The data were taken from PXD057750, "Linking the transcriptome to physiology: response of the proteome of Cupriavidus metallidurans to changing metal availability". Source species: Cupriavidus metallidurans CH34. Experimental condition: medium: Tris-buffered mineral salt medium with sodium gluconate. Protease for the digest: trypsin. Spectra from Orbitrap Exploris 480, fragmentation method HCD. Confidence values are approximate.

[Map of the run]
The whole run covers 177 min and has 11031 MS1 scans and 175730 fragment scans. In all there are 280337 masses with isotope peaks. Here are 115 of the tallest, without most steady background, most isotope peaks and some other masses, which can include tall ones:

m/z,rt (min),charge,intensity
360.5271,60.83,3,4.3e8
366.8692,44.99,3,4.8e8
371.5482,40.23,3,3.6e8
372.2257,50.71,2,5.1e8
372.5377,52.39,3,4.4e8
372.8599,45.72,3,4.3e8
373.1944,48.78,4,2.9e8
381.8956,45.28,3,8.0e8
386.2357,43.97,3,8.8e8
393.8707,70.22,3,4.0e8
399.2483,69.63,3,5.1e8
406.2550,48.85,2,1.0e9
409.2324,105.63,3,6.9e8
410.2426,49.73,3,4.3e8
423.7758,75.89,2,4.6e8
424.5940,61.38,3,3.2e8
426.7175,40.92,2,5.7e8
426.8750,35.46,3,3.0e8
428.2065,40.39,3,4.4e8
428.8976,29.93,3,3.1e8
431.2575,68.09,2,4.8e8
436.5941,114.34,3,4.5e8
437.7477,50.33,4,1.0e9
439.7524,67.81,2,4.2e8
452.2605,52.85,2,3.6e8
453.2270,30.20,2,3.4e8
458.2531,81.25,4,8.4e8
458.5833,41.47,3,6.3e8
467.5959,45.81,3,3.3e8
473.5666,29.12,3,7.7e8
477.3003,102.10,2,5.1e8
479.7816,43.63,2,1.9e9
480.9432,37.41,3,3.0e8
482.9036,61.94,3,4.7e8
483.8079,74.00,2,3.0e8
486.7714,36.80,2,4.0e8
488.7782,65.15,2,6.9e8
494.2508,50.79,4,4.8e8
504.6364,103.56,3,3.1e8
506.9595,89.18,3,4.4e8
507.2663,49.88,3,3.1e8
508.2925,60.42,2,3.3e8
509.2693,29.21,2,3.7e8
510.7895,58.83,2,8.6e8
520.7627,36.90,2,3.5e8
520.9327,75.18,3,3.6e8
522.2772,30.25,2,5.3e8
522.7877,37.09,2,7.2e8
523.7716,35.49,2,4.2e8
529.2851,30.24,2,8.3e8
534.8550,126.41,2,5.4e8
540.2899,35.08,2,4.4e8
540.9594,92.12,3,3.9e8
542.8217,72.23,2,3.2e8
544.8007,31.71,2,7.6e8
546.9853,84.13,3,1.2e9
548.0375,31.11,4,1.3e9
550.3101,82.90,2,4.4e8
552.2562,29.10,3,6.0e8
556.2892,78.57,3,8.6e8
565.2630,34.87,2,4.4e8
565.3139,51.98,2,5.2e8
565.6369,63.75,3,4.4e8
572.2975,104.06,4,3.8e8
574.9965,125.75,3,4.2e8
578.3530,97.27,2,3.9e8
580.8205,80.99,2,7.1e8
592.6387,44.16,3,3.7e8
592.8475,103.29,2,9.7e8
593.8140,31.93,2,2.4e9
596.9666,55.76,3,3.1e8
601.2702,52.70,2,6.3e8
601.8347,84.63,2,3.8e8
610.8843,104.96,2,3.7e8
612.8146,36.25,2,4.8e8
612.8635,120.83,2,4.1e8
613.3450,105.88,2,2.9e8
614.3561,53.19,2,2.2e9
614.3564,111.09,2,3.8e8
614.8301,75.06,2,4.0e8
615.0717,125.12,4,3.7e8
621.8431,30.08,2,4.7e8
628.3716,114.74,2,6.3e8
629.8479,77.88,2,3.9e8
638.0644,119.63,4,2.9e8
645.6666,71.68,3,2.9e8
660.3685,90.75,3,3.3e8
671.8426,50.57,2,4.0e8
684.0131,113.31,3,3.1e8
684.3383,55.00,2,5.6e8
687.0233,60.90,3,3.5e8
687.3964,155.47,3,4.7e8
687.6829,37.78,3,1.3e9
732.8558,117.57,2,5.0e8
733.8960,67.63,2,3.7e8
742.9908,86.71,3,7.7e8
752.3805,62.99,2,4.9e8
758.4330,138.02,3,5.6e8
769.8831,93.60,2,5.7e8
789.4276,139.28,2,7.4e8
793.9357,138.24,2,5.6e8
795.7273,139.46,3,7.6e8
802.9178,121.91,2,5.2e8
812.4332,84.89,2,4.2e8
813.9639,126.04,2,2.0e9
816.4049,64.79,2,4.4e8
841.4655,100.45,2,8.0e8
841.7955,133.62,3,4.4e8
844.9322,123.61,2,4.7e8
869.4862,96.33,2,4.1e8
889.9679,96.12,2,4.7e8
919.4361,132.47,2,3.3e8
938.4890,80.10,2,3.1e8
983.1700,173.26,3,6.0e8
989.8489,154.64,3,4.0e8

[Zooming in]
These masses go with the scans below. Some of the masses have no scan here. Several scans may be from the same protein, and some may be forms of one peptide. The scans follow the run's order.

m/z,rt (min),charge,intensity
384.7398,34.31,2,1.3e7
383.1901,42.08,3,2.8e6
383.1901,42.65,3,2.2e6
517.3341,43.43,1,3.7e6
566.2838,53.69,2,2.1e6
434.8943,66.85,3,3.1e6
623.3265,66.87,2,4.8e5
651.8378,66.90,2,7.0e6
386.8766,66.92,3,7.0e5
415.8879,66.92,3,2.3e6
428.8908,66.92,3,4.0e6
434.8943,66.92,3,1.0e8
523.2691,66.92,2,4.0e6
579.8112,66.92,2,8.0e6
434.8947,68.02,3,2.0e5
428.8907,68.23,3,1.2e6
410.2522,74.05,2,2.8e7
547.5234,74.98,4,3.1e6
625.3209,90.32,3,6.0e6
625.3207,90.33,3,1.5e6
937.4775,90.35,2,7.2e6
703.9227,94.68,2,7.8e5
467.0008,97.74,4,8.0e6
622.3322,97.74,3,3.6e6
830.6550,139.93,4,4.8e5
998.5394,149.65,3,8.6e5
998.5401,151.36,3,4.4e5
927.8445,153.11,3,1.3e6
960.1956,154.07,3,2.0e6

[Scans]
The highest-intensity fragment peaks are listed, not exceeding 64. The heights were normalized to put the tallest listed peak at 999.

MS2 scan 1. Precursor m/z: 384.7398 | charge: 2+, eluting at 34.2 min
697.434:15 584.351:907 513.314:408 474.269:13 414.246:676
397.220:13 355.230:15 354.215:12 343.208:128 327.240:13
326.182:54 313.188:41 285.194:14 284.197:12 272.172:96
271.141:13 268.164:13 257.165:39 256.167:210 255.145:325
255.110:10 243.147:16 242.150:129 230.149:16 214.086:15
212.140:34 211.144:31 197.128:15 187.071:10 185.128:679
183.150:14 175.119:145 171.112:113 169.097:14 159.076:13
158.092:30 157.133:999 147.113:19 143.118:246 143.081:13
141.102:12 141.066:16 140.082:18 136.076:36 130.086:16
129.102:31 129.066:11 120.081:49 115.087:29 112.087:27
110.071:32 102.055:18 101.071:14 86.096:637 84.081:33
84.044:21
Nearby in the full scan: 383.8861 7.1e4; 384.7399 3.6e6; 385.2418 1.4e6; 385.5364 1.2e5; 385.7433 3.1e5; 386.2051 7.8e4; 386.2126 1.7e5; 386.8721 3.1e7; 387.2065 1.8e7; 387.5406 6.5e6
Assigned peaks:
| m/z | ion |
|---|---|
| 175.119 | y1+ |
| 272.172 | y2+ |
| 343.208 | y3+ |
| 414.246 | y4+ |
| 513.314 | y5+ |
| 584.351 | y6+ |
| 697.434 | y7+ |
| 185.128 | b2+ |
| 256.167 | b3+ |
| 355.230 | b4+ |
| 158.092 | y1-NH3+ |
| 255.145 | y2-NH3+ |
| 326.182 | y3-NH3+ |
| 397.220 | y4-NH3+ |
| 157.133 | a2+ |
| 327.240 | a4+ |
| 115.087 | AA-CO internal |
| 141.102 | AP-CO internal |
| 143.081 | AA internal |
| 143.118 | AV-CO internal |
| 169.097 | AP internal |
| 171.112 | AV internal |
| 242.150 | AVA internal |
| 284.197 | LAV internal |
| 313.188 | AVAA internal |
| 86.096 | imm L/I |
| 112.087 | imm R-NH3 |
Suggested sequence: ALAVAAPR 0.99
Protein: Extra-cytoplasmic Solute Receptor (bug, Q1LP56)

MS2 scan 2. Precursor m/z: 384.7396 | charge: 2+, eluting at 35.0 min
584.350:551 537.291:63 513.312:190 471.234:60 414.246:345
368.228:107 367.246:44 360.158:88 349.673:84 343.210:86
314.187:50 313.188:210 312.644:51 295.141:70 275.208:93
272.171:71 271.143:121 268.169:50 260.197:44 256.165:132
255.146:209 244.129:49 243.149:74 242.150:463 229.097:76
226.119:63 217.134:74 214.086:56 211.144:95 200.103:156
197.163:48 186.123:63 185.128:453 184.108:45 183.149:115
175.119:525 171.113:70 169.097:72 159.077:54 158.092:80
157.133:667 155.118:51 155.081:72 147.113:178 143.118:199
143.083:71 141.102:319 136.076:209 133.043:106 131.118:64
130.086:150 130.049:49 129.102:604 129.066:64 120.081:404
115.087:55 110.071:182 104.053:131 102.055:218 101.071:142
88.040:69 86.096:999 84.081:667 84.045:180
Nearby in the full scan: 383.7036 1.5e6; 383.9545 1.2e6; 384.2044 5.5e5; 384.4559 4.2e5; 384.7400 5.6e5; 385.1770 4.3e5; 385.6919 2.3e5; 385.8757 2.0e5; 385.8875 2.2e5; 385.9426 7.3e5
The same precursor as scan 1. Recurring here: that scan's b2+, b3+, y1+, y2+, y3+, y4+, y5+ and y6+.
Assigned peaks:
| m/z | ion |
|---|---|
| 175.119 | y1+ |
| 272.171 | y2+ |
| 343.210 | y3+ |
| 414.246 | y4+ |
| 513.312 | y5+ |
| 584.350 | y6+ |
| 185.128 | b2+ |
| 256.165 | b3+ |
| 158.092 | y1-NH3+ |
| 255.146 | y2-NH3+ |
| 157.133 | a2+ |
| 242.150 | AVA internal |
| 313.188 | AVAA internal |
| 86.096 | imm L/I |
Suggested sequence: ALAVAAPR 0.99
Protein: Extra-cytoplasmic Solute Receptor (bug, Q1LP56)

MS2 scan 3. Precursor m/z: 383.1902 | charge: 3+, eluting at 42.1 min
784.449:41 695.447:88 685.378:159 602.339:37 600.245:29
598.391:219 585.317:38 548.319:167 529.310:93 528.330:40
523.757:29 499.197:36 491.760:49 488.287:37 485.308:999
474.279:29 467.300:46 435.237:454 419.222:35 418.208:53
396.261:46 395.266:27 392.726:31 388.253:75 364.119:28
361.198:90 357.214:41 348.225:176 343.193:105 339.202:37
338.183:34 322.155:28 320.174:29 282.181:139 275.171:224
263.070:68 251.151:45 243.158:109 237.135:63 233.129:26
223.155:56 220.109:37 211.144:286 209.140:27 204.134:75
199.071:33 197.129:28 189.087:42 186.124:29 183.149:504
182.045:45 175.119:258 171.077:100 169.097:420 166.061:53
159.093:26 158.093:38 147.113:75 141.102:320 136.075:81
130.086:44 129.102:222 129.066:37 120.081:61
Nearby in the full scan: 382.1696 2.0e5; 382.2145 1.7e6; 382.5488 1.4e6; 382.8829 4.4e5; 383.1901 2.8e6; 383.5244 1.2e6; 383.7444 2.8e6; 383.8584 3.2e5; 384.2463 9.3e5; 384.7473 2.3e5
Assigned peaks:
| m/z | ion |
|---|---|
| 175.119 | y1+ |
| 338.183 | y2+ |
| 435.237 | y3+ |
| 548.319 | y4+ |
| 685.378 | y5+ |
| 343.193 | y5++ |
| 784.449 | y6+ |
| 392.726 | y6++ |
| 523.757 | y8++ |
| 364.119 | b3+ |
| 600.245 | b5+ |
| 158.093 | y1-NH3+ |
| 320.174 | y2-H2O+ |
| 418.208 | y3-NH3+ |
| 491.760 | y8-CH4SO++ |
| 199.071 | b2-H2O+ |
| 189.087 | a2+ |
| 499.197 | DM(+15.99)VH internal |
| 136.075 | imm Y |
Suggested sequence: TDM(+15.99)VHIPYR 0.99
Protein: Extra-cytoplasmic Solute Receptor (bug, Q1LP56)
Likely also present: APLPLAGK [z=2] - y1+ 147.113, b2+ 169.097, y2+ 204.134, y3+ 275.171, b3+ 282.181, y4+ 388.253, y5+ 485.308, y6+ 598.391, y7+ 695.447

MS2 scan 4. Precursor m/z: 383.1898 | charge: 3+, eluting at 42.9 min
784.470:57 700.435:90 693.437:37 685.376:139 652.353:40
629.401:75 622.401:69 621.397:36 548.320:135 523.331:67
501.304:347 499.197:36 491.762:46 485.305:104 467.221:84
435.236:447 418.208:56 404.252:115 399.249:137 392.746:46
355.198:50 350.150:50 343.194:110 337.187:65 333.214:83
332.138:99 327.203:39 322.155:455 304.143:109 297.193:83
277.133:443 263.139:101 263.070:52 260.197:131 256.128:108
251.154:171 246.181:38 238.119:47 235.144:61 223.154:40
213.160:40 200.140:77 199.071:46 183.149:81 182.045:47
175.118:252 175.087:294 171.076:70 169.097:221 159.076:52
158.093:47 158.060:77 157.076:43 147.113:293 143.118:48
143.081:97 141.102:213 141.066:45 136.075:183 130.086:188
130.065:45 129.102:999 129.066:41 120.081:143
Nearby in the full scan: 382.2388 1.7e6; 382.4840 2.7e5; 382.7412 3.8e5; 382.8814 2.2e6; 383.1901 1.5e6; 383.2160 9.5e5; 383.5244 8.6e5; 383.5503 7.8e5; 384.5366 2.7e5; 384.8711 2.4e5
Same precursor as scan 3. Recurring here: scan 3's y1+, y3+, y4+, y5+ and y5++.
Assigned peaks:
| m/z | ion |
|---|---|
| 175.118 | y1+ |
| 435.236 | y3+ |
| 548.320 | y4+ |
| 685.376 | y5+ |
| 343.194 | y5++ |
| 158.093 | y1-NH3+ |
| 418.208 | y3-NH3+ |
| 199.071 | b2-H2O+ |
| 136.075 | imm Y |
Suggested sequence: TDM(+15.99)VHIPYR 0.99
Protein: Extra-cytoplasmic Solute Receptor (bug, Q1LP56)

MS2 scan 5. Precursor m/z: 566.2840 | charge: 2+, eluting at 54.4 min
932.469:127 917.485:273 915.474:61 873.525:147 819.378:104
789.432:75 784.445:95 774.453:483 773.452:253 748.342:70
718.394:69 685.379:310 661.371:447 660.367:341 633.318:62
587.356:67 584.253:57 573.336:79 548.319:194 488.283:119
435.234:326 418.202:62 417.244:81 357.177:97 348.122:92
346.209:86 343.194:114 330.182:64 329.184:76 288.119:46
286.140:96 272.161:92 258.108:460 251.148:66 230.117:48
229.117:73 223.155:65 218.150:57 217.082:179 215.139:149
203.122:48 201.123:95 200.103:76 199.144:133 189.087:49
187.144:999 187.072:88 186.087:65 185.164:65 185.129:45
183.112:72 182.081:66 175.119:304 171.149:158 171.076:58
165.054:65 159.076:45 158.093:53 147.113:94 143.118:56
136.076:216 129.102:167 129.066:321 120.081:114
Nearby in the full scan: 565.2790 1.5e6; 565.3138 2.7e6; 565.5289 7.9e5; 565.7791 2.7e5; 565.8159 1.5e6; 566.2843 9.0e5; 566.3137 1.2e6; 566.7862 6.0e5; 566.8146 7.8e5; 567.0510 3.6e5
Compared with scan 4, this peptide measures about 15.99 Da lighter. Shared peaks include scan 4's y1+, y3+, y4+, y5+ and y5++.
Assigned peaks:
| m/z | ion |
|---|---|
| 175.119 | y1+ |
| 435.234 | y3+ |
| 548.319 | y4+ |
| 685.379 | y5+ |
| 343.194 | y5++ |
| 784.445 | y6+ |
| 217.082 | b2+ |
| 348.122 | b3+ |
| 584.253 | b5+ |
| 158.093 | y1-NH3+ |
| 189.087 | a2+ |
| 136.076 | imm Y |
Suggested sequence: TDMVHIPYR 0.99
Protein: Extra-cytoplasmic Solute Receptor (bug, Q1LP56)
Likely also present: AGEVISAEVVR [z=2] - b2+ 129.066, b3+ 258.108, b4+ 357.177, y5+ 573.336, y6+ 660.367, y7+ 773.452

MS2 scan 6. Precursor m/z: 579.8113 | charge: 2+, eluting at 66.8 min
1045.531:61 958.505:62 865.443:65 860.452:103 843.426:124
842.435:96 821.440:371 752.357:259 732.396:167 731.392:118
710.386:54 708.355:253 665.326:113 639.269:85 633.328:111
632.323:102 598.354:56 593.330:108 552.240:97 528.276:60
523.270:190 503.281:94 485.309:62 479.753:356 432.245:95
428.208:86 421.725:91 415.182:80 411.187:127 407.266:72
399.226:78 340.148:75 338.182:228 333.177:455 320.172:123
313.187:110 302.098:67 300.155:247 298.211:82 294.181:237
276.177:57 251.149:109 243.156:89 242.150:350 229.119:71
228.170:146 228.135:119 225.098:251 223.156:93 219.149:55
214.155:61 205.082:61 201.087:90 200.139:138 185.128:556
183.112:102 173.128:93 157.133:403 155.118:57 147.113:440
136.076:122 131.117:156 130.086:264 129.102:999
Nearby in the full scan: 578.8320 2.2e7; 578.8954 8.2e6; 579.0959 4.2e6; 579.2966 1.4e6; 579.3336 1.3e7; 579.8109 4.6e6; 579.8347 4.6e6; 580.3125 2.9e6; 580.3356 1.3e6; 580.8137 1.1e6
Assigned peaks:
| m/z | ion |
|---|---|
| 147.113 | y1+ |
| 294.181 | y2+ |
| 407.266 | y3+ |
| 593.330 | y5+ |
| 708.355 | y6+ |
| 821.440 | y7+ |
| 958.505 | y8+ |
| 479.753 | y8++ |
| 1045.531 | y9+ |
| 523.270 | y9++ |
| 338.182 | b3+ |
| 752.357 | b7+ |
| 865.443 | b8+ |
| 129.102 | y1-H2O+ |
| 130.086 | y1-NH3+ |
| 183.112 | b2-H2O+ |
| 320.172 | b3-H2O+ |
| 173.128 | a2+ |
| 300.155 | GEL internal |
| 302.098 | DGE internal |
| 415.182 | LDGE internal |
Suggested sequence: ISHLDGELFK 0.99
Protein: Extra-cytoplasmic Solute Receptor (bug, Q1LP56)

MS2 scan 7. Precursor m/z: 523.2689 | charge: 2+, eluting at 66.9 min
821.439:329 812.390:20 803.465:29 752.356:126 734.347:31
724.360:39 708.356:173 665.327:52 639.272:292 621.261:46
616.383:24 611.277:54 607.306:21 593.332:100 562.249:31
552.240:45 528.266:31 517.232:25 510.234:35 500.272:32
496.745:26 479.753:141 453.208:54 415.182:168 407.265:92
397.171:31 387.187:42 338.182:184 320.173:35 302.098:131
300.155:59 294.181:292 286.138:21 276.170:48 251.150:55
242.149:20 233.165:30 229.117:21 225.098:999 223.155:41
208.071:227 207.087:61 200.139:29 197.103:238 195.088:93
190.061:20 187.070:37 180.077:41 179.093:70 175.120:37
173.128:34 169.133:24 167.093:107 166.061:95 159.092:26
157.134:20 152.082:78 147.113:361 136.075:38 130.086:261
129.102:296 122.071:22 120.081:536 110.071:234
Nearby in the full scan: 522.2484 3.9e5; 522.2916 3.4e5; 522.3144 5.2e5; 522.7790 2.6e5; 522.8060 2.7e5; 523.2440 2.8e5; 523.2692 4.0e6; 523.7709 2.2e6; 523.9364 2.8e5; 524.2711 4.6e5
Relative to scan 6, the neutral mass is about 113.08 Da lighter. The two peak together, so the shorter may have broken off the longer in the ion source. The peaks in common include scan 6's y1+, y2+, y3+, y5+, y6+, y7+ and y8++. Shifted by that mass: that scan's b3+ to 225.098 (b2+ here), b7+ to 639.272 (b6+ here), b8+ to 752.356 (b7+ here).
Assigned peaks:
| m/z | ion |
|---|---|
| 147.113 | y1+ |
| 294.181 | y2+ |
| 407.265 | y3+ |
| 593.332 | y5+ |
| 708.356 | y6+ |
| 821.439 | y7+ |
| 479.753 | y8++ |
| 225.098 | b2+ |
| 338.182 | b3+ |
| 453.208 | b4+ |
| 510.234 | b5+ |
| 639.272 | b6+ |
| 752.356 | b7+ |
| 129.102 | y1-H2O+ |
| 130.086 | y1-NH3+ |
| 276.170 | y2-H2O+ |
| 207.087 | b2-H2O+ |
| 320.173 | b3-H2O+ |
| 621.261 | b6-H2O+ |
| 734.347 | b7-H2O+ |
| 197.103 | a2+ |
| 611.277 | a6+ |
| 724.360 | a7+ |
| 187.070 | GE internal |
| 223.155 | HL-CO internal |
| 229.117 | LD internal |
| 251.150 | HL internal |
| 286.138 | LDG internal |
| 300.155 | GEL internal |
| 302.098 | DGE internal |
| 415.182 | LDGE internal |
| 110.071 | imm H |
| 120.081 | imm F |
Suggested sequence: SHLDGELFK 0.99
Protein: Extra-cytoplasmic Solute Receptor (bug, Q1LP56)

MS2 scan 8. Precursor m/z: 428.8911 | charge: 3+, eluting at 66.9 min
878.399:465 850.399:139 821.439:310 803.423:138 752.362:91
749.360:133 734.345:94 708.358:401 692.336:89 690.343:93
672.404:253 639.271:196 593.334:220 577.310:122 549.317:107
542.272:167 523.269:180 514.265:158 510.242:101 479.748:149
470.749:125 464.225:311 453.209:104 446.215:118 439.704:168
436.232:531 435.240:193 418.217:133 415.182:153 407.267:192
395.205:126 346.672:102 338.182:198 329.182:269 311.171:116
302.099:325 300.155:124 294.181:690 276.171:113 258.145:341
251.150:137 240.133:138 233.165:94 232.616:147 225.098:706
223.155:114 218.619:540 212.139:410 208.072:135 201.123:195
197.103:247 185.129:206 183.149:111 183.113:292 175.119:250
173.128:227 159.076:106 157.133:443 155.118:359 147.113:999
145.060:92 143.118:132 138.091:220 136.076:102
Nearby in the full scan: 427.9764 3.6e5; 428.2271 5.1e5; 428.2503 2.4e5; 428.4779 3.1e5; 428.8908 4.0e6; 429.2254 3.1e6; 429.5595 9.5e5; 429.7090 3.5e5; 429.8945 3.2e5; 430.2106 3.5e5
Against scan 6, this peptide measures about 126.04 Da heavier. The two peak together, so the shorter may have broken off the longer in the ion source. The peaks in common include scan 6's y1+, y2+, y3+, y5+, y6+, y7+ and y8++. Shifted by that mass: that scan's b3+ to 464.225 (b5+ here), b7+ to 878.399 (b9+ here).
Assigned peaks:
| m/z | ion |
|---|---|
| 147.113 | y1+ |
| 294.181 | y2+ |
| 407.267 | y3+ |
| 593.334 | y5+ |
| 708.358 | y6+ |
| 821.439 | y7+ |
| 479.748 | y8++ |
| 514.265 | y9++ |
| 145.060 | b2+ |
| 258.145 | b3+ |
| 464.225 | b5+ |
| 232.616 | b5++ |
| 577.310 | b6+ |
| 692.336 | b7+ |
| 346.672 | b7++ |
| 749.360 | b8+ |
| 878.399 | b9+ |
| 439.704 | b9++ |
| 276.171 | y2-H2O+ |
| 690.343 | y6-H2O+ |
| 803.423 | y7-H2O+ |
| 470.749 | y8-H2O++ |
| 240.133 | b3-H2O+ |
| 446.215 | b5-H2O+ |
| 436.232 | a5+ |
| 549.317 | a6+ |
| 300.155 | GEL internal |
| 302.099 | DGE internal |
| 415.182 | LDGE internal |
Suggested sequence: GSIS(-18.01)HLDGELFK 0.80 / GS(-18.01)ISHLDGELFK 0.05
Same sequence; the site is what is uncertain.
Protein: Extra-cytoplasmic Solute Receptor (bug, Q1LP56)

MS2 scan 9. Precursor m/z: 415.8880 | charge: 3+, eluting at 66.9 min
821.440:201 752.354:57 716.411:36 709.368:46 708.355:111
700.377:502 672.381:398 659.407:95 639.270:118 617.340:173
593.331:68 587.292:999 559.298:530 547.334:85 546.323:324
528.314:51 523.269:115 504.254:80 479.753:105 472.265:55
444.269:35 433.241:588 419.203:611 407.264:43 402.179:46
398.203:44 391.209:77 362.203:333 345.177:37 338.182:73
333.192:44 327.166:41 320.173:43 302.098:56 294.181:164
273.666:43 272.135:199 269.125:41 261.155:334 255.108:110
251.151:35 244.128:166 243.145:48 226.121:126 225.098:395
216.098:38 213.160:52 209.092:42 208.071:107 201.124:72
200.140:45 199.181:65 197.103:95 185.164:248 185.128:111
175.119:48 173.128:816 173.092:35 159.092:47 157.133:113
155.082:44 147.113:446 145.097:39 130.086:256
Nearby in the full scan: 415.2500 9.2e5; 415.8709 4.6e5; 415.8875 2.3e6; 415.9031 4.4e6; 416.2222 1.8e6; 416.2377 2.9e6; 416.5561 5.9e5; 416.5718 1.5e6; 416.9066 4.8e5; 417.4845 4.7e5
Against scan 6, this peptide measures about 87.03 Da heavier. The two peak together, so the shorter may have broken off the longer in the ion source. The peaks in common include that scan's y1+, y2+, y3+, y5+, y6+, y7+, y8++ and y9++.
Assigned peaks:
| m/z | ion |
|---|---|
| 147.113 | y1+ |
| 294.181 | y2+ |
| 407.264 | y3+ |
| 593.331 | y5+ |
| 708.355 | y6+ |
| 821.440 | y7+ |
| 479.753 | y8++ |
| 320.173 | y8+++ |
| 523.269 | y9++ |
| 201.124 | b2+ |
| 327.166 | b6++ |
| 130.086 | y1-NH3+ |
| 173.128 | a2+ |
| 302.098 | DGE internal |
| 338.182 | ISH internal |
Suggested sequence: SISHLDGELFK 0.99
Protein: Extra-cytoplasmic Solute Receptor (bug, Q1LP56)

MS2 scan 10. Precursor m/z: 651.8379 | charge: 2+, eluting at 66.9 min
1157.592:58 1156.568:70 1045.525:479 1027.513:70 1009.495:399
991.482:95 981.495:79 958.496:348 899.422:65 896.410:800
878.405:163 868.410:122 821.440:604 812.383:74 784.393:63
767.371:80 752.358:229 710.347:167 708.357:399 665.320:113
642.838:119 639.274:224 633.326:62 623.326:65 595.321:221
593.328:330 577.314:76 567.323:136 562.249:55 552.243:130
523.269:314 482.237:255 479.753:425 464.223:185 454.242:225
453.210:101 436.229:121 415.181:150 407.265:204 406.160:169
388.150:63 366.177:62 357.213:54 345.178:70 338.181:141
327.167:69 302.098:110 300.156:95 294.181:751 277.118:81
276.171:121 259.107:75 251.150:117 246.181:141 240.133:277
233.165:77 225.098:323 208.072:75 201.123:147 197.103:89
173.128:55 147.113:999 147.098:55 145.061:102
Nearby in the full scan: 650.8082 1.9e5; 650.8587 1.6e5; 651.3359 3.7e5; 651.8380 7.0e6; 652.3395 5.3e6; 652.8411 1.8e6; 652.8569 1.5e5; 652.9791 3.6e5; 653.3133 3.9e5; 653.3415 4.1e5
Compared with scan 9, this peptide measures about 57.02 Da heavier. The two peak together, so the shorter may have broken off the longer in the ion source. Shared peaks include scan 9's y1+, y2+, y3+, y5+, y6+, y7+, y8++ and y9++.
Assigned peaks:
| m/z | ion |
|---|---|
| 147.113 | y1+ |
| 294.181 | y2+ |
| 407.265 | y3+ |
| 593.328 | y5+ |
| 708.357 | y6+ |
| 821.440 | y7+ |
| 958.496 | y8+ |
| 479.753 | y8++ |
| 1045.525 | y9+ |
| 523.269 | y9++ |
| 623.326 | y11++ |
| 145.061 | b2+ |
| 345.178 | b4+ |
| 482.237 | b5+ |
| 595.321 | b6+ |
| 710.347 | b7+ |
| 767.371 | b8+ |
| 896.410 | b9+ |
| 1009.495 | b10+ |
| 1156.568 | b11+ |
| 276.171 | y2-H2O+ |
| 1027.513 | y9-H2O+ |
| 240.133 | b3-H2O+ |
| 327.167 | b4-H2O+ |
| 464.223 | b5-H2O+ |
| 577.314 | b6-H2O+ |
| 878.405 | b9-H2O+ |
| 991.482 | b10-H2O+ |
| 454.242 | a5+ |
| 567.323 | a6+ |
| 868.410 | a9+ |
| 981.495 | a10+ |
| 642.838 | p-H2O++ |
| 173.128 | SI-CO internal |
| 197.103 | SH-CO internal |
| 201.123 | SI internal |
| 225.098 | SH internal |
| 251.150 | HL internal |
| 300.156 | GEL internal |
| 302.098 | DGE internal |
| 338.181 | ISH internal |
| 366.177 | HLD internal |
| 415.181 | LDGE internal |
| 453.210 | SHLD internal |
Suggested sequence: GSISHLDGELFK 0.99
Protein: Extra-cytoplasmic Solute Receptor (bug, Q1LP56)

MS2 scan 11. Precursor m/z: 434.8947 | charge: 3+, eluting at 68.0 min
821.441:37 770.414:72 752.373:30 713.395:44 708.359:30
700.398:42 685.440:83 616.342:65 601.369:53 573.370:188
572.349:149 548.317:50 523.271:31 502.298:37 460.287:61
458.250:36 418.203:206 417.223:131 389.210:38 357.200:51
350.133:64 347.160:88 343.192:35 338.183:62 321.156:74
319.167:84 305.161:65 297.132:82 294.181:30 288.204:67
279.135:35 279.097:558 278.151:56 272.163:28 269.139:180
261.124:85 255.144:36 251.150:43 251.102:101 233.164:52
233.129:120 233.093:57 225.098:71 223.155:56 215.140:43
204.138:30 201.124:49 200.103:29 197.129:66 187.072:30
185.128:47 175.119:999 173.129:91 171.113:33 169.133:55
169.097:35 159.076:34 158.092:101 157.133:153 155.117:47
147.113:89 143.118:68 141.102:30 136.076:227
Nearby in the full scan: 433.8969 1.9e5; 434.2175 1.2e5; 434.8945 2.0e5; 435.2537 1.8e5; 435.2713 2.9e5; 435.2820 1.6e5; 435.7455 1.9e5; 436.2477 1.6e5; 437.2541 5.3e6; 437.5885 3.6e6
The same neutral mass as scan 10, in a different charge state. The peaks in common include scan 10's y1+, y2+, y6+, y7+ and y9++.
Assigned peaks:
| m/z | ion |
|---|---|
| 147.113 | y1+ |
| 294.181 | y2+ |
| 204.138 | y3++ |
| 708.359 | y6+ |
| 821.441 | y7+ |
| 523.271 | y9++ |
Suggested sequence: GSISHLDGELFK 0.90
Protein: Extra-cytoplasmic Solute Receptor (bug, Q1LP56)

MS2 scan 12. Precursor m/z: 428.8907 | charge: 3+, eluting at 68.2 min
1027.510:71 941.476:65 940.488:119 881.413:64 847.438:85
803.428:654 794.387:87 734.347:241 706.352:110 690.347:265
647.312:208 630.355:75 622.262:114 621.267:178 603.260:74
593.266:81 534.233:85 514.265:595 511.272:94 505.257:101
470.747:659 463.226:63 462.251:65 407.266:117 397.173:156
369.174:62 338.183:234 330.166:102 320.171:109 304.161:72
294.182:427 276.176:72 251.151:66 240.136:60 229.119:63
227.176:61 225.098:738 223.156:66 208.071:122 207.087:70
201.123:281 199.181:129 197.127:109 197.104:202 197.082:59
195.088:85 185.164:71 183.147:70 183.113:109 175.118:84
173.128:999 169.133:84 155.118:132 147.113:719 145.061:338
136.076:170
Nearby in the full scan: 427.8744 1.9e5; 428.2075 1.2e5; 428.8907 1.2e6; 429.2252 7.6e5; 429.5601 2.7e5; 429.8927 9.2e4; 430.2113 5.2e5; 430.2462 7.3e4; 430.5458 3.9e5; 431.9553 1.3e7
Compared with scan 10, the neutral mass is about 18.01 Da lighter. Shared peaks include scan 10's b2+, y1+, y2+ and y3+. Moved by the same mass, divided by the ion's charge: that scan's y6+ to 690.347, y7+ to 803.428, y8+ to 940.488, y8++ to 470.747, y9+ to 1027.510.
Assigned peaks:
| m/z | ion |
|---|---|
| 147.113 | y1+ |
| 294.182 | y2+ |
| 407.266 | y3+ |
| 690.347 | y6+ |
| 803.428 | y7+ |
| 940.488 | y8+ |
| 470.747 | y8++ |
| 1027.510 | y9+ |
| 514.265 | y9++ |
| 145.061 | b2+ |
| 505.257 | y9-H2O++ |
| 240.136 | b3-H2O+ |
| 320.171 | ISH-H2O internal |
| 338.183 | ISH internal |
| 397.173 | LD(-18.01)GE internal |
Suggested sequence: GSISHLD(-18.01)GELFK 0.55 / GSISHLDGE(-18.01)LFK 0.30
Same sequence; the site is what is uncertain.
Protein: Extra-cytoplasmic Solute Receptor (bug, Q1LP56)

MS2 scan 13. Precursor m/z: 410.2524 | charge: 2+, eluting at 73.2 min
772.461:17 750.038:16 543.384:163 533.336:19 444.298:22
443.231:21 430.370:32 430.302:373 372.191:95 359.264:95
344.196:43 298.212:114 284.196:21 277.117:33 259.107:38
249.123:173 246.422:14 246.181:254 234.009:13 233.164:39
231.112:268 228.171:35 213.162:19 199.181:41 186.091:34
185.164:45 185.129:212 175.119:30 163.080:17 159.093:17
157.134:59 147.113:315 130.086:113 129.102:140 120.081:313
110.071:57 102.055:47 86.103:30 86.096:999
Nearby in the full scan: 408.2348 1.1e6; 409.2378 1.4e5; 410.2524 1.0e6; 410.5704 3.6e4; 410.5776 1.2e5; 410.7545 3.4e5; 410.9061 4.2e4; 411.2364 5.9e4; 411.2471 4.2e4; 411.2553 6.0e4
Assigned peaks:
| m/z | ion |
|---|---|
| 147.113 | y1+ |
| 246.181 | y2+ |
| 359.264 | y3+ |
| 430.302 | y4+ |
| 543.384 | y5+ |
| 277.117 | b2+ |
| 129.102 | y1-H2O+ |
| 130.086 | y1-NH3+ |
| 228.171 | y2-H2O+ |
| 259.107 | b2-H2O+ |
| 372.191 | b3-H2O+ |
| 443.231 | b4-H2O+ |
| 102.055 | a1+ |
| 249.123 | a2+ |
| 157.134 | IA-CO internal |
| 185.129 | IA internal |
| 284.196 | ALV internal |
| 298.212 | IAL internal |
| 86.096 | imm L/I |
| 120.081 | imm F |
Suggested sequence: EFIALVK 0.85
Protein: Extra-cytoplasmic Solute Receptor (bug, Q1LP56)

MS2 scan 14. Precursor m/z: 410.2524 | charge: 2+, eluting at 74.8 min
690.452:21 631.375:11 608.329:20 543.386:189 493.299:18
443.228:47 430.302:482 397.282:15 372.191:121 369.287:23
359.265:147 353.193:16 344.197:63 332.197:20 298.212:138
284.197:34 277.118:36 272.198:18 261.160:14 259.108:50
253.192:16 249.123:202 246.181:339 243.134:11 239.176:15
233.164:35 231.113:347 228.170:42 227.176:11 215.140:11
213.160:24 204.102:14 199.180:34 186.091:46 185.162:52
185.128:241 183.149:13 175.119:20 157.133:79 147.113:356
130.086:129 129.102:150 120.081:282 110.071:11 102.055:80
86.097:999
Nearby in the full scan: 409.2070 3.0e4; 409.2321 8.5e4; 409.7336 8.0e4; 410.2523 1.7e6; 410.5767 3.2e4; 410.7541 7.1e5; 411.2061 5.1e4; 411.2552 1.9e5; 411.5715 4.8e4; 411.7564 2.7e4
Same precursor as scan 13, but 2 min later. Shared peaks include scan 13's b2+, y1+, y2+, y3+, y4+ and y5+.
Assigned peaks:
| m/z | ion |
|---|---|
| 147.113 | y1+ |
| 246.181 | y2+ |
| 359.265 | y3+ |
| 430.302 | y4+ |
| 543.386 | y5+ |
| 272.198 | y5++ |
| 690.452 | y6+ |
| 277.118 | b2+ |
| 129.102 | y1-H2O+ |
| 130.086 | y1-NH3+ |
| 228.170 | y2-H2O+ |
| 259.108 | b2-H2O+ |
| 372.191 | b3-H2O+ |
| 443.228 | b4-H2O+ |
| 102.055 | a1+ |
| 249.123 | a2+ |
| 157.133 | IA-CO internal |
| 185.128 | IA internal |
| 213.160 | LV internal |
| 233.164 | FI-CO internal |
| 261.160 | FI internal |
| 284.197 | ALV internal |
| 298.212 | IAL internal |
| 332.197 | FIA internal |
| 397.282 | IALV internal |
| 86.097 | imm L/I |
| 120.081 | imm F |
Suggested sequence: EFIALVK 0.95
Protein: Extra-cytoplasmic Solute Receptor (bug, Q1LP56)

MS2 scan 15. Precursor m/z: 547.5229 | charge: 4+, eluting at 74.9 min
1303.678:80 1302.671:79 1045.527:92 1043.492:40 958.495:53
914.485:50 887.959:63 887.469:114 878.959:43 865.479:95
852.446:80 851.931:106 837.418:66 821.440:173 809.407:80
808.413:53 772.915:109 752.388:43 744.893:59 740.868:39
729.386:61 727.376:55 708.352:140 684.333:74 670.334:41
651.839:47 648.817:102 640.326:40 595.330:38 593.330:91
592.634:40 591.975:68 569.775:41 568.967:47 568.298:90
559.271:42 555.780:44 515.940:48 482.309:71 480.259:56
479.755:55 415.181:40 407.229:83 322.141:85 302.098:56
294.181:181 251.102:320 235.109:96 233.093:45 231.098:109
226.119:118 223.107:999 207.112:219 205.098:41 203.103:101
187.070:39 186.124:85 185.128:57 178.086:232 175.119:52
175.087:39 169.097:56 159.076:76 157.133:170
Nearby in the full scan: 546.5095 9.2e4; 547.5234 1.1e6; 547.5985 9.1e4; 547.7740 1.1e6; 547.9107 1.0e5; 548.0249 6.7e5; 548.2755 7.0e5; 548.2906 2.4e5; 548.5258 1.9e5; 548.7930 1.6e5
Relative to scan 11, the neutral mass is about 884.40 Da heavier. Shared peaks include that scan's y2+, y6+ and y7+.
Assigned peaks:
| m/z | ion |
|---|---|
| 294.181 | y2+ |
| 593.330 | y5+ |
| 708.352 | y6+ |
| 821.440 | y7+ |
| 958.495 | y8+ |
| 479.755 | y8++ |
| 1045.527 | y9+ |
| 1302.671 | y12+ |
| 651.839 | y12++ |
| 772.915 | y14++ |
| 808.413 | y15++ |
| 851.931 | y16++ |
| 568.298 | y16+++ |
| 887.469 | y17++ |
| 591.975 | y17+++ |
| 251.102 | b2+ |
| 878.959 | y17-NH3++ |
| 233.093 | b2-H2O+ |
| 223.107 | a2+ |
| 159.076 | AS internal |
| 187.070 | GE internal |
| 207.112 | YA-CO internal |
| 235.109 | YA internal |
| 302.098 | DGE internal |
| 322.141 | SYA internal |
| 415.181 | LDGE internal |
| 480.259 | y8++ 13C |
| 1303.678 | y12+ 13C |
Suggested sequence: YSYASAGK(+57.02)GSISHLDGELFK 0.70
Protein: Extra-cytoplasmic Solute Receptor (bug, Q1LP56), if the peptide is right

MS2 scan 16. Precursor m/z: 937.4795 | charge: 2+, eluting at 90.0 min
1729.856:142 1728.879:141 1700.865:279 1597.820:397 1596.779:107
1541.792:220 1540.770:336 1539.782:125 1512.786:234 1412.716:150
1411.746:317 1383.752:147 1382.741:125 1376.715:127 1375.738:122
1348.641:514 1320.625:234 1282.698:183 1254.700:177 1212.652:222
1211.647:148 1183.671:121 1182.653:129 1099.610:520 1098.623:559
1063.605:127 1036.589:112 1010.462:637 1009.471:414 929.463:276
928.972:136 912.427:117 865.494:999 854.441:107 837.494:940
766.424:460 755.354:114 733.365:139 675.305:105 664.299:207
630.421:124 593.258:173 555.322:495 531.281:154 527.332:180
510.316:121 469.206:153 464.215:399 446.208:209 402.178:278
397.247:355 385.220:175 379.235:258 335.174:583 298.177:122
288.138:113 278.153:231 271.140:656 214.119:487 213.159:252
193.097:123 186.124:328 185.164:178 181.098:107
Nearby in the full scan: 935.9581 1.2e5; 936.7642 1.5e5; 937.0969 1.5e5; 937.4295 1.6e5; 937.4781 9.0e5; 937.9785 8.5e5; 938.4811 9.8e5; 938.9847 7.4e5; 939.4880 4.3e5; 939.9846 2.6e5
Assigned peaks:
| m/z | ion |
|---|---|
| 278.153 | y2+ |
| 335.174 | y3+ |
| 464.215 | y4+ |
| 593.258 | y5+ |
| 664.299 | y6+ |
| 912.427 | y8+ |
| 1009.471 | y9+ |
| 385.220 | b3+ |
| 555.322 | b5+ |
| 766.424 | b7+ |
| 865.494 | b8+ |
| 1063.605 | b10+ |
| 1539.782 | b14+ |
| 1596.779 | b15+ |
| 446.208 | y4-H2O+ |
| 527.332 | a5+ |
| 837.494 | a8+ |
| 928.972 | p-NH3++ |
| 298.177 | VPT internal |
| 675.305 | PTFAEE internal |
Suggested sequence: RVEGLPNVPTFAEEGMK 0.99
Protein: Extra-cytoplasmic Solute Receptor (bug, Q1LP56)

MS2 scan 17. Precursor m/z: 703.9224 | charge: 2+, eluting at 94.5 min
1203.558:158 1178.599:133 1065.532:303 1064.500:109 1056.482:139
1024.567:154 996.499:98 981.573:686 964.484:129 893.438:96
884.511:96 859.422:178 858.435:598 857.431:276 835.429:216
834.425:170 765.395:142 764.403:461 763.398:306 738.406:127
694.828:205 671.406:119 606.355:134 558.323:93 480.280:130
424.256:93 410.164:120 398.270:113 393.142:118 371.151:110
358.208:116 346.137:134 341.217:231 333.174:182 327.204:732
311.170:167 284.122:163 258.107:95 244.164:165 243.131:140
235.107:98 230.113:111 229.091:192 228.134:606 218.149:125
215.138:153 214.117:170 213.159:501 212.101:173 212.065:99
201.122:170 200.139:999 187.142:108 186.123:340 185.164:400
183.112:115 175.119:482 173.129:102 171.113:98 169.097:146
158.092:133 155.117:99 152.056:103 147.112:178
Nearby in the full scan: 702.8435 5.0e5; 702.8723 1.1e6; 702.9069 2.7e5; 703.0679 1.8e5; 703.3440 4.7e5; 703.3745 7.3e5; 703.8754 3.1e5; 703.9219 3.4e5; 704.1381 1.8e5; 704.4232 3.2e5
Assigned peaks:
| m/z | ion |
|---|---|
| 147.112 | y1+ |
| 244.164 | y2+ |
| 358.208 | y3+ |
| 558.323 | y5+ |
| 671.406 | y6+ |
| 884.511 | y8+ |
| 981.573 | y9+ |
| 213.159 | b2+ |
| 327.204 | b3+ |
| 185.164 | a2+ |
| 311.170 | NVP internal |
| 424.256 | PNVL internal |
Suggested sequence: LVNVPNVLTVNPK 0.99
Protein: Extra-cytoplasmic Solute Receptor (bug, Q1LP56)

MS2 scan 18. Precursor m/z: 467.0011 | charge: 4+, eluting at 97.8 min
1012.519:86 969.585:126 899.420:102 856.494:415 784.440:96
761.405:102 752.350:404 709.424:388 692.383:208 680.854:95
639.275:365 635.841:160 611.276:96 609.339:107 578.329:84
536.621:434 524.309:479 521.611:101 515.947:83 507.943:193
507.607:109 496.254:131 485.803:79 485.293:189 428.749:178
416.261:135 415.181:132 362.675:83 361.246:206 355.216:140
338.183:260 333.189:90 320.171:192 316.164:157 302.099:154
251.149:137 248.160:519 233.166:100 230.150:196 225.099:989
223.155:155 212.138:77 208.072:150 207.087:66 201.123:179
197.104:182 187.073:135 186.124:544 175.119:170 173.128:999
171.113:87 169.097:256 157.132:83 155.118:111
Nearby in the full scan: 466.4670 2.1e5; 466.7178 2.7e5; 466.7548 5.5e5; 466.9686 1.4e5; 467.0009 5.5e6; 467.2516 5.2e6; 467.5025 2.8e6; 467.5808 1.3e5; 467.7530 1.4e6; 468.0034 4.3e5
Relative to scan 11, the neutral mass is about 562.31 Da heavier. Moved by the same mass, divided by the ion's charge: scan 11's y1+ to 709.424 (y5+ here), y2+ to 856.494 (y6+ here), y3++ to 485.293 (y7++ here).
Assigned peaks:
| m/z | ion |
|---|---|
| 248.160 | y2+ |
| 361.246 | y3+ |
| 524.309 | y4+ |
| 709.424 | y5+ |
| 355.216 | y5++ |
| 856.494 | y6+ |
| 428.749 | y6++ |
| 969.585 | y7+ |
| 485.293 | y7++ |
| 578.329 | y9++ |
| 635.841 | y10++ |
| 692.383 | y11++ |
| 507.607 | y12+++ |
| 536.621 | y13+++ |
| 496.254 | b10-H2O++ |
| 230.150 | a3+ |
| 302.099 | DGE internal |
| 320.171 | ISH-H2O internal |
| 338.183 | ISH internal |
| 415.181 | LDGE internal |
| 609.339 | LFK(+57.02)Y internal |
| 507.943 | y12+++ 13C |
Suggested sequence: GSISHLDGELFK(+57.02)YITK 0.90
Protein: Extra-cytoplasmic Solute Receptor (bug, Q1LP56)

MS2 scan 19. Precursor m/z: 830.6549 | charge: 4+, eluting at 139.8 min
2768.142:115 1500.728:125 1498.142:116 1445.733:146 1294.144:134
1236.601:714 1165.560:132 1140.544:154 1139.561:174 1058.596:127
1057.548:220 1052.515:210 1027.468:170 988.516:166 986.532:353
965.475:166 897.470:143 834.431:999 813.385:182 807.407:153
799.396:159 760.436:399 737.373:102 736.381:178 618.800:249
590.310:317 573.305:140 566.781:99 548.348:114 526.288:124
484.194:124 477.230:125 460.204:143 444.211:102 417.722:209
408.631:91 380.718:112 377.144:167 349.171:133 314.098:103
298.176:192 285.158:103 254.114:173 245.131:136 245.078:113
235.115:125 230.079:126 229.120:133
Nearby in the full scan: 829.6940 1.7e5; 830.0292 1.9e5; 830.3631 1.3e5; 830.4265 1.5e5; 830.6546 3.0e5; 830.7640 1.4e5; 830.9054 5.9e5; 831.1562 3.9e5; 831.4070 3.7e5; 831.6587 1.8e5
Assigned peaks:
| m/z | ion |
|---|---|
| 349.171 | y3+ |
| 477.230 | y4+ |
| 590.310 | y5+ |
| 737.373 | y6+ |
| 834.431 | y7+ |
| 417.722 | y7++ |
| 965.475 | y8+ |
| 1052.515 | y9+ |
| 1139.561 | y10+ |
| 1236.601 | y11+ |
| 618.800 | y11++ |
| 813.385 | b9+ |
| 460.204 | y4-NH3+ |
| 1445.733 | y13-H2O+ |
| 1165.560 | b13-NH3+ |
| 230.079 | ND internal |
| 245.131 | PF internal |
| 285.158 | GQV internal |
| 298.176 | LPS internal |
| 377.144 | FDN internal |
| 444.211 | LNDT internal |
| 573.305 | PFIQS internal |
Suggested sequence: GSGPALNDTLAGQVNAQFDNLPSSMPFIQSDK 0.90
Protein: Extra-cytoplasmic Solute Receptor (bug, Q1LP56)

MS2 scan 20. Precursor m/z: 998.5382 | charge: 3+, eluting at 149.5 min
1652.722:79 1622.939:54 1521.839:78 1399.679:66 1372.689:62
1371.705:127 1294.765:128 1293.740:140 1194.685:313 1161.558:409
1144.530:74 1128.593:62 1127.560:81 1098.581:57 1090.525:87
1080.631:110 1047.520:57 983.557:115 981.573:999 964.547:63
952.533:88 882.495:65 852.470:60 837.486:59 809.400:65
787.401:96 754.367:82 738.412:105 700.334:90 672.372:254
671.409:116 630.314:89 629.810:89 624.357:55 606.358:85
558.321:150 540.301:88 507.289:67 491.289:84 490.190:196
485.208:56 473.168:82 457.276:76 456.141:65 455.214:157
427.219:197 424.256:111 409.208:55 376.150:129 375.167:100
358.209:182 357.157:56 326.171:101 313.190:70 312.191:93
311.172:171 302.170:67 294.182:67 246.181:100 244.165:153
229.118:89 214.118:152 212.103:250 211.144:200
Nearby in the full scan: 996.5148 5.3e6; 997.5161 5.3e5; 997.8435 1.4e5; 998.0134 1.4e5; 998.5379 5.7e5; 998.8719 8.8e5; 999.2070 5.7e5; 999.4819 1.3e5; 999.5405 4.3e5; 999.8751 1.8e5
Relative to scan 17, the neutral mass is about 1586.76 Da heavier. Shared peaks include that scan's y2+, y3+, y5+, y6+ and y9+.
Assigned peaks:
| m/z | ion |
|---|---|
| 244.165 | y2+ |
| 358.209 | y3+ |
| 457.276 | y4+ |
| 558.321 | y5+ |
| 671.409 | y6+ |
| 981.573 | y9+ |
| 491.289 | y9++ |
| 1080.631 | y10+ |
| 1194.685 | y11+ |
| 1293.740 | y12+ |
| 952.533 | y18++ |
| 212.103 | b2+ |
| 375.167 | b3+ |
| 490.190 | b4+ |
| 700.334 | b6+ |
| 1090.525 | b9+ |
| 1161.558 | b10+ |
| 629.810 | b11++ |
| 1371.705 | b12+ |
| 964.547 | y9-NH3+ |
| 357.157 | b3-H2O+ |
| 473.168 | b4-NH3+ |
| 1144.530 | b10-NH3+ |
| 211.144 | PI internal |
| 214.118 | VN internal |
| 229.118 | N(+0.98)L internal |
| 294.182 | PIT-H2O internal |
| 311.172 | NVP internal |
| 312.191 | PIT internal |
| 313.190 | VNV internal |
| 326.171 | DPI internal |
| 376.150 | PYD internal |
| 424.256 | PNVL internal |
| 427.219 | PITN(+0.98) internal |
| 540.301 | PITN(+0.98)L internal |
| 672.372 | PIKDFA internal |
| 630.314 | b11++ 13C |
Suggested sequence: NPYDPIKDFAPITN(+0.98)LVNVPNVLTVNPK 0.95
Protein: Extra-cytoplasmic Solute Receptor (bug, Q1LP56)

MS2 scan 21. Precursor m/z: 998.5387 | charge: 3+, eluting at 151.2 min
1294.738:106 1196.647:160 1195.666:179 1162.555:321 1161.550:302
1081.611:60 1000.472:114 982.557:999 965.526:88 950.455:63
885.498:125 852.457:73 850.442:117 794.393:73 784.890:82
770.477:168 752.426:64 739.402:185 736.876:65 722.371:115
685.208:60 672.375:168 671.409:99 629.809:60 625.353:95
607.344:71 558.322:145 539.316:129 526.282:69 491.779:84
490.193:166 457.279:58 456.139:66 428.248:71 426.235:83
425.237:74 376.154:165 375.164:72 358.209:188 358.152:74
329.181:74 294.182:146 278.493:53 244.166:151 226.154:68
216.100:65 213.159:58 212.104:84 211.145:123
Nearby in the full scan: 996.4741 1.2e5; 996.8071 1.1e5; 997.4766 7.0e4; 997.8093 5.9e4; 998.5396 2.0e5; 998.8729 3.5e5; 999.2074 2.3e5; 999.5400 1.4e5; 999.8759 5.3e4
The same precursor as scan 20, but 2 min later. A modification may sit on another residue here, which would move the fragments between the two sites. The peaks in common include scan 20's b4+, b10+, b11++, y2+, y3+, y4+, y5+ and y6+.
Assigned peaks:
| m/z | ion |
|---|---|
| 244.166 | y2+ |
| 358.209 | y3+ |
| 457.279 | y4+ |
| 558.322 | y5+ |
| 671.409 | y6+ |
| 770.477 | y7+ |
| 885.498 | y8+ |
| 982.557 | y9+ |
| 491.779 | y9++ |
| 1081.611 | y10+ |
| 1195.666 | y11+ |
| 1294.738 | y12+ |
| 212.104 | b2+ |
| 375.164 | b3+ |
| 490.193 | b4+ |
| 1161.550 | b10+ |
| 629.809 | b11++ |
| 736.876 | b13++ |
| 850.442 | b15++ |
| 226.154 | y2-H2O+ |
| 965.526 | y9-NH3+ |
| 752.426 | y14-H2O++ |
| 784.890 | b14-H2O++ |
| 211.145 | PI internal |
| 213.159 | LV internal |
| 216.100 | TN internal |
| 329.181 | ITN internal |
| 376.154 | PYD internal |
| 425.237 | PN(+0.98)VL internal |
| 426.235 | PITN internal |
| 428.248 | TNLV internal |
| 539.316 | PITNL internal |
| 625.353 | PN(+0.98)VLTV internal |
| 672.375 | PIKDFA internal |
| 1162.555 | b10+ 13C |
Suggested sequence: NPYDPIKDFAPITNLVNVPN(+0.98)VLTVNPK 0.98
Protein: Extra-cytoplasmic Solute Receptor (bug, Q1LP56)

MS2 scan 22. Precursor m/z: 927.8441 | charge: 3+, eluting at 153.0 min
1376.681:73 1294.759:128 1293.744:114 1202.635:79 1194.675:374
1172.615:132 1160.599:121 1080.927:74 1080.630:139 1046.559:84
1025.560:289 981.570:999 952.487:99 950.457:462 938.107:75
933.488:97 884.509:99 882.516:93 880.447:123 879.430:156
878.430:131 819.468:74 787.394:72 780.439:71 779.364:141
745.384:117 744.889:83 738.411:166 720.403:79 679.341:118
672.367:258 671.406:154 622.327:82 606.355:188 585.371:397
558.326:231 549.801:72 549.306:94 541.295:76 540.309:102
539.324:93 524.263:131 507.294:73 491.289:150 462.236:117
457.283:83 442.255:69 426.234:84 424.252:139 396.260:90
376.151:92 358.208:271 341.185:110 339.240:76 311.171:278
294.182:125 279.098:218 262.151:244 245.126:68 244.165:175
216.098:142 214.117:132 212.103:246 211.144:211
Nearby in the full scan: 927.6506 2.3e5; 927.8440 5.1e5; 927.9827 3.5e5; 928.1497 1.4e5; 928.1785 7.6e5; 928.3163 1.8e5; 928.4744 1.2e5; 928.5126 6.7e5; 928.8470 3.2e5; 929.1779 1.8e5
Relative to scan 17, the neutral mass is about 1374.68 Da heavier. The peaks in common include scan 17's y2+, y3+, y5+, y6+, y8+ and y9+.
Assigned peaks:
| m/z | ion |
|---|---|
| 244.165 | y2+ |
| 358.208 | y3+ |
| 457.283 | y4+ |
| 558.326 | y5+ |
| 671.406 | y6+ |
| 884.509 | y8+ |
| 981.570 | y9+ |
| 491.289 | y9++ |
| 1080.630 | y10+ |
| 1194.675 | y11+ |
| 1293.744 | y12+ |
| 279.098 | b2+ |
| 376.151 | b3+ |
| 879.430 | b7+ |
| 950.457 | b8+ |
| 524.263 | b9++ |
| 1160.599 | b10+ |
| 744.889 | b13++ |
| 341.185 | y3-NH3+ |
| 540.309 | y5-H2O+ |
| 541.295 | y5-NH3+ |
| 622.327 | b11-H2O++ |
| 679.341 | b12-H2O++ |
| 211.144 | PI internal |
| 212.103 | PN internal |
| 214.117 | VN internal |
| 216.098 | TN internal |
| 311.171 | NVP internal |
| 339.240 | PIK internal |
| 424.252 | PNVL internal |
| 426.234 | PITN internal |
| 462.236 | KDFA internal |
| 672.367 | PIKDFA internal |
| 745.384 | b13++ 13C |
Suggested sequence: YDPIKDFAPITNLVNVPNVLTVNPK 0.99
Protein: Extra-cytoplasmic Solute Receptor (bug, Q1LP56)

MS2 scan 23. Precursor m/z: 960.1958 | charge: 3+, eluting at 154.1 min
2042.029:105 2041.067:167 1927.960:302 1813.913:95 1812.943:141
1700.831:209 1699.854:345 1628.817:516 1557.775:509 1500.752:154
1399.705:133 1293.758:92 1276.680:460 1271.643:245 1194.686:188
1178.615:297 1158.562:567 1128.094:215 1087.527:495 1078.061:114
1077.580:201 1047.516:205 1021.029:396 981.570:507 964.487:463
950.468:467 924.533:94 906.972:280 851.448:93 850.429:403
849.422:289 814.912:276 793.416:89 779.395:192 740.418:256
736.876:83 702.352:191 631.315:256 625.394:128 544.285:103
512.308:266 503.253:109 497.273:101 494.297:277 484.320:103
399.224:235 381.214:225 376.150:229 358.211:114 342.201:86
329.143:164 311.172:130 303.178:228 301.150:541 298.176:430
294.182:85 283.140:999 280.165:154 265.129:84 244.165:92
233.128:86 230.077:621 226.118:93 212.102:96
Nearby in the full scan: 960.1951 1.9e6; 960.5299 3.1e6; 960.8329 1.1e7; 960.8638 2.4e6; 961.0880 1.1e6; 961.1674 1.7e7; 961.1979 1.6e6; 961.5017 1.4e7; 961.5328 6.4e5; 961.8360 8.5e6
Relative to scan 22, the neutral mass is about 97.06 Da heavier. The peaks in common include that scan's y2+, y3+, y9+, y11+ and y12+. Shifted by that mass, divided by the ion's charge: scan 22's b2+ to 376.150 (b3+ here), b8+ to 1047.516 (b9+ here), b13++ to 793.416 (b14++ here).
Assigned peaks:
| m/z | ion |
|---|---|
| 244.165 | y2+ |
| 358.211 | y3+ |
| 981.570 | y9+ |
| 1194.686 | y11+ |
| 1293.758 | y12+ |
| 376.150 | b3+ |
| 1047.516 | b9+ |
| 736.876 | b13++ |
| 793.416 | b14++ |
| 233.128 | a2+ |
Suggested sequence: PYDPIKDFAPITNLVNVPNVLTVNPK 0.90
Protein: Extra-cytoplasmic Solute Receptor (bug, Q1LP56)

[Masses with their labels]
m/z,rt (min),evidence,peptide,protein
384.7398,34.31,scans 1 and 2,ALAVAAPR,bug
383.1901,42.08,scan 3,TDM(+15.99)VHIPYR,bug
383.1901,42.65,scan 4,TDM(+15.99)VHIPYR,bug
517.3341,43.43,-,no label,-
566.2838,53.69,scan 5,TDMVHIPYR,bug
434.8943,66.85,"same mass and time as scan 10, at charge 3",GSISHLDGELFK,bug
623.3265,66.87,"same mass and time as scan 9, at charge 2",SISHLDGELFK,bug
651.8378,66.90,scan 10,GSISHLDGELFK,bug
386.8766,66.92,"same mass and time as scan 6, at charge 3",ISHLDGELFK,bug
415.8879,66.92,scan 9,SISHLDGELFK,bug
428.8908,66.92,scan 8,GSIS(-18.01)HLDGELFK (site uncertain),bug
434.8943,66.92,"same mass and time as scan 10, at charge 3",GSISHLDGELFK,bug
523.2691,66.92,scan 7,SHLDGELFK,bug
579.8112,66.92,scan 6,ISHLDGELFK,bug
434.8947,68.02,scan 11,GSISHLDGELFK,bug
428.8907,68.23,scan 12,GSISHLD(-18.01)GELFK (site uncertain),bug
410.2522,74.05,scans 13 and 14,EFIALVK,bug
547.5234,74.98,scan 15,YSYASAGK(+57.02)GSISHLDGELFK (uncertain),"bug, if the peptide is right"
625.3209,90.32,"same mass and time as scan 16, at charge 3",RVEGLPNVPTFAEEGMK,bug
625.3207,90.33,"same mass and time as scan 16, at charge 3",RVEGLPNVPTFAEEGMK,bug
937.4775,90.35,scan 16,RVEGLPNVPTFAEEGMK,bug
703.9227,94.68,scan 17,LVNVPNVLTVNPK,bug
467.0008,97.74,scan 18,GSISHLDGELFK(+57.02)YITK,bug
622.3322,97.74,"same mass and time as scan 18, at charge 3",GSISHLDGELFK(+57.02)YITK,bug
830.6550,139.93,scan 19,GSGPALNDTLAGQVNAQFDNLPSSMPFIQSDK,bug
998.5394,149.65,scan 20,NPYDPIKDFAPITN(+0.98)LVNVPNVLTVNPK,bug
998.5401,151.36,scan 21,NPYDPIKDFAPITNLVNVPN(+0.98)VLTVNPK,bug
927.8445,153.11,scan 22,YDPIKDFAPITNLVNVPNVLTVNPK,bug
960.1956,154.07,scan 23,PYDPIKDFAPITNLVNVPNVLTVNPK,bug

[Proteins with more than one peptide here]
- Scans 1, 2, 3, 4, 5, 6, 7, 8, 9, 10, 11, 12, 13, 14, 16, 17, 18, 19, 20, 21, 22 and 23: 14 peptides of Extra-cytoplasmic Solute Receptor (bug, Q1LP56). These scans cover residues 140-166, 174-180, 194-250 and 253-277 of its 356 residues. Scan 15 may belong here too.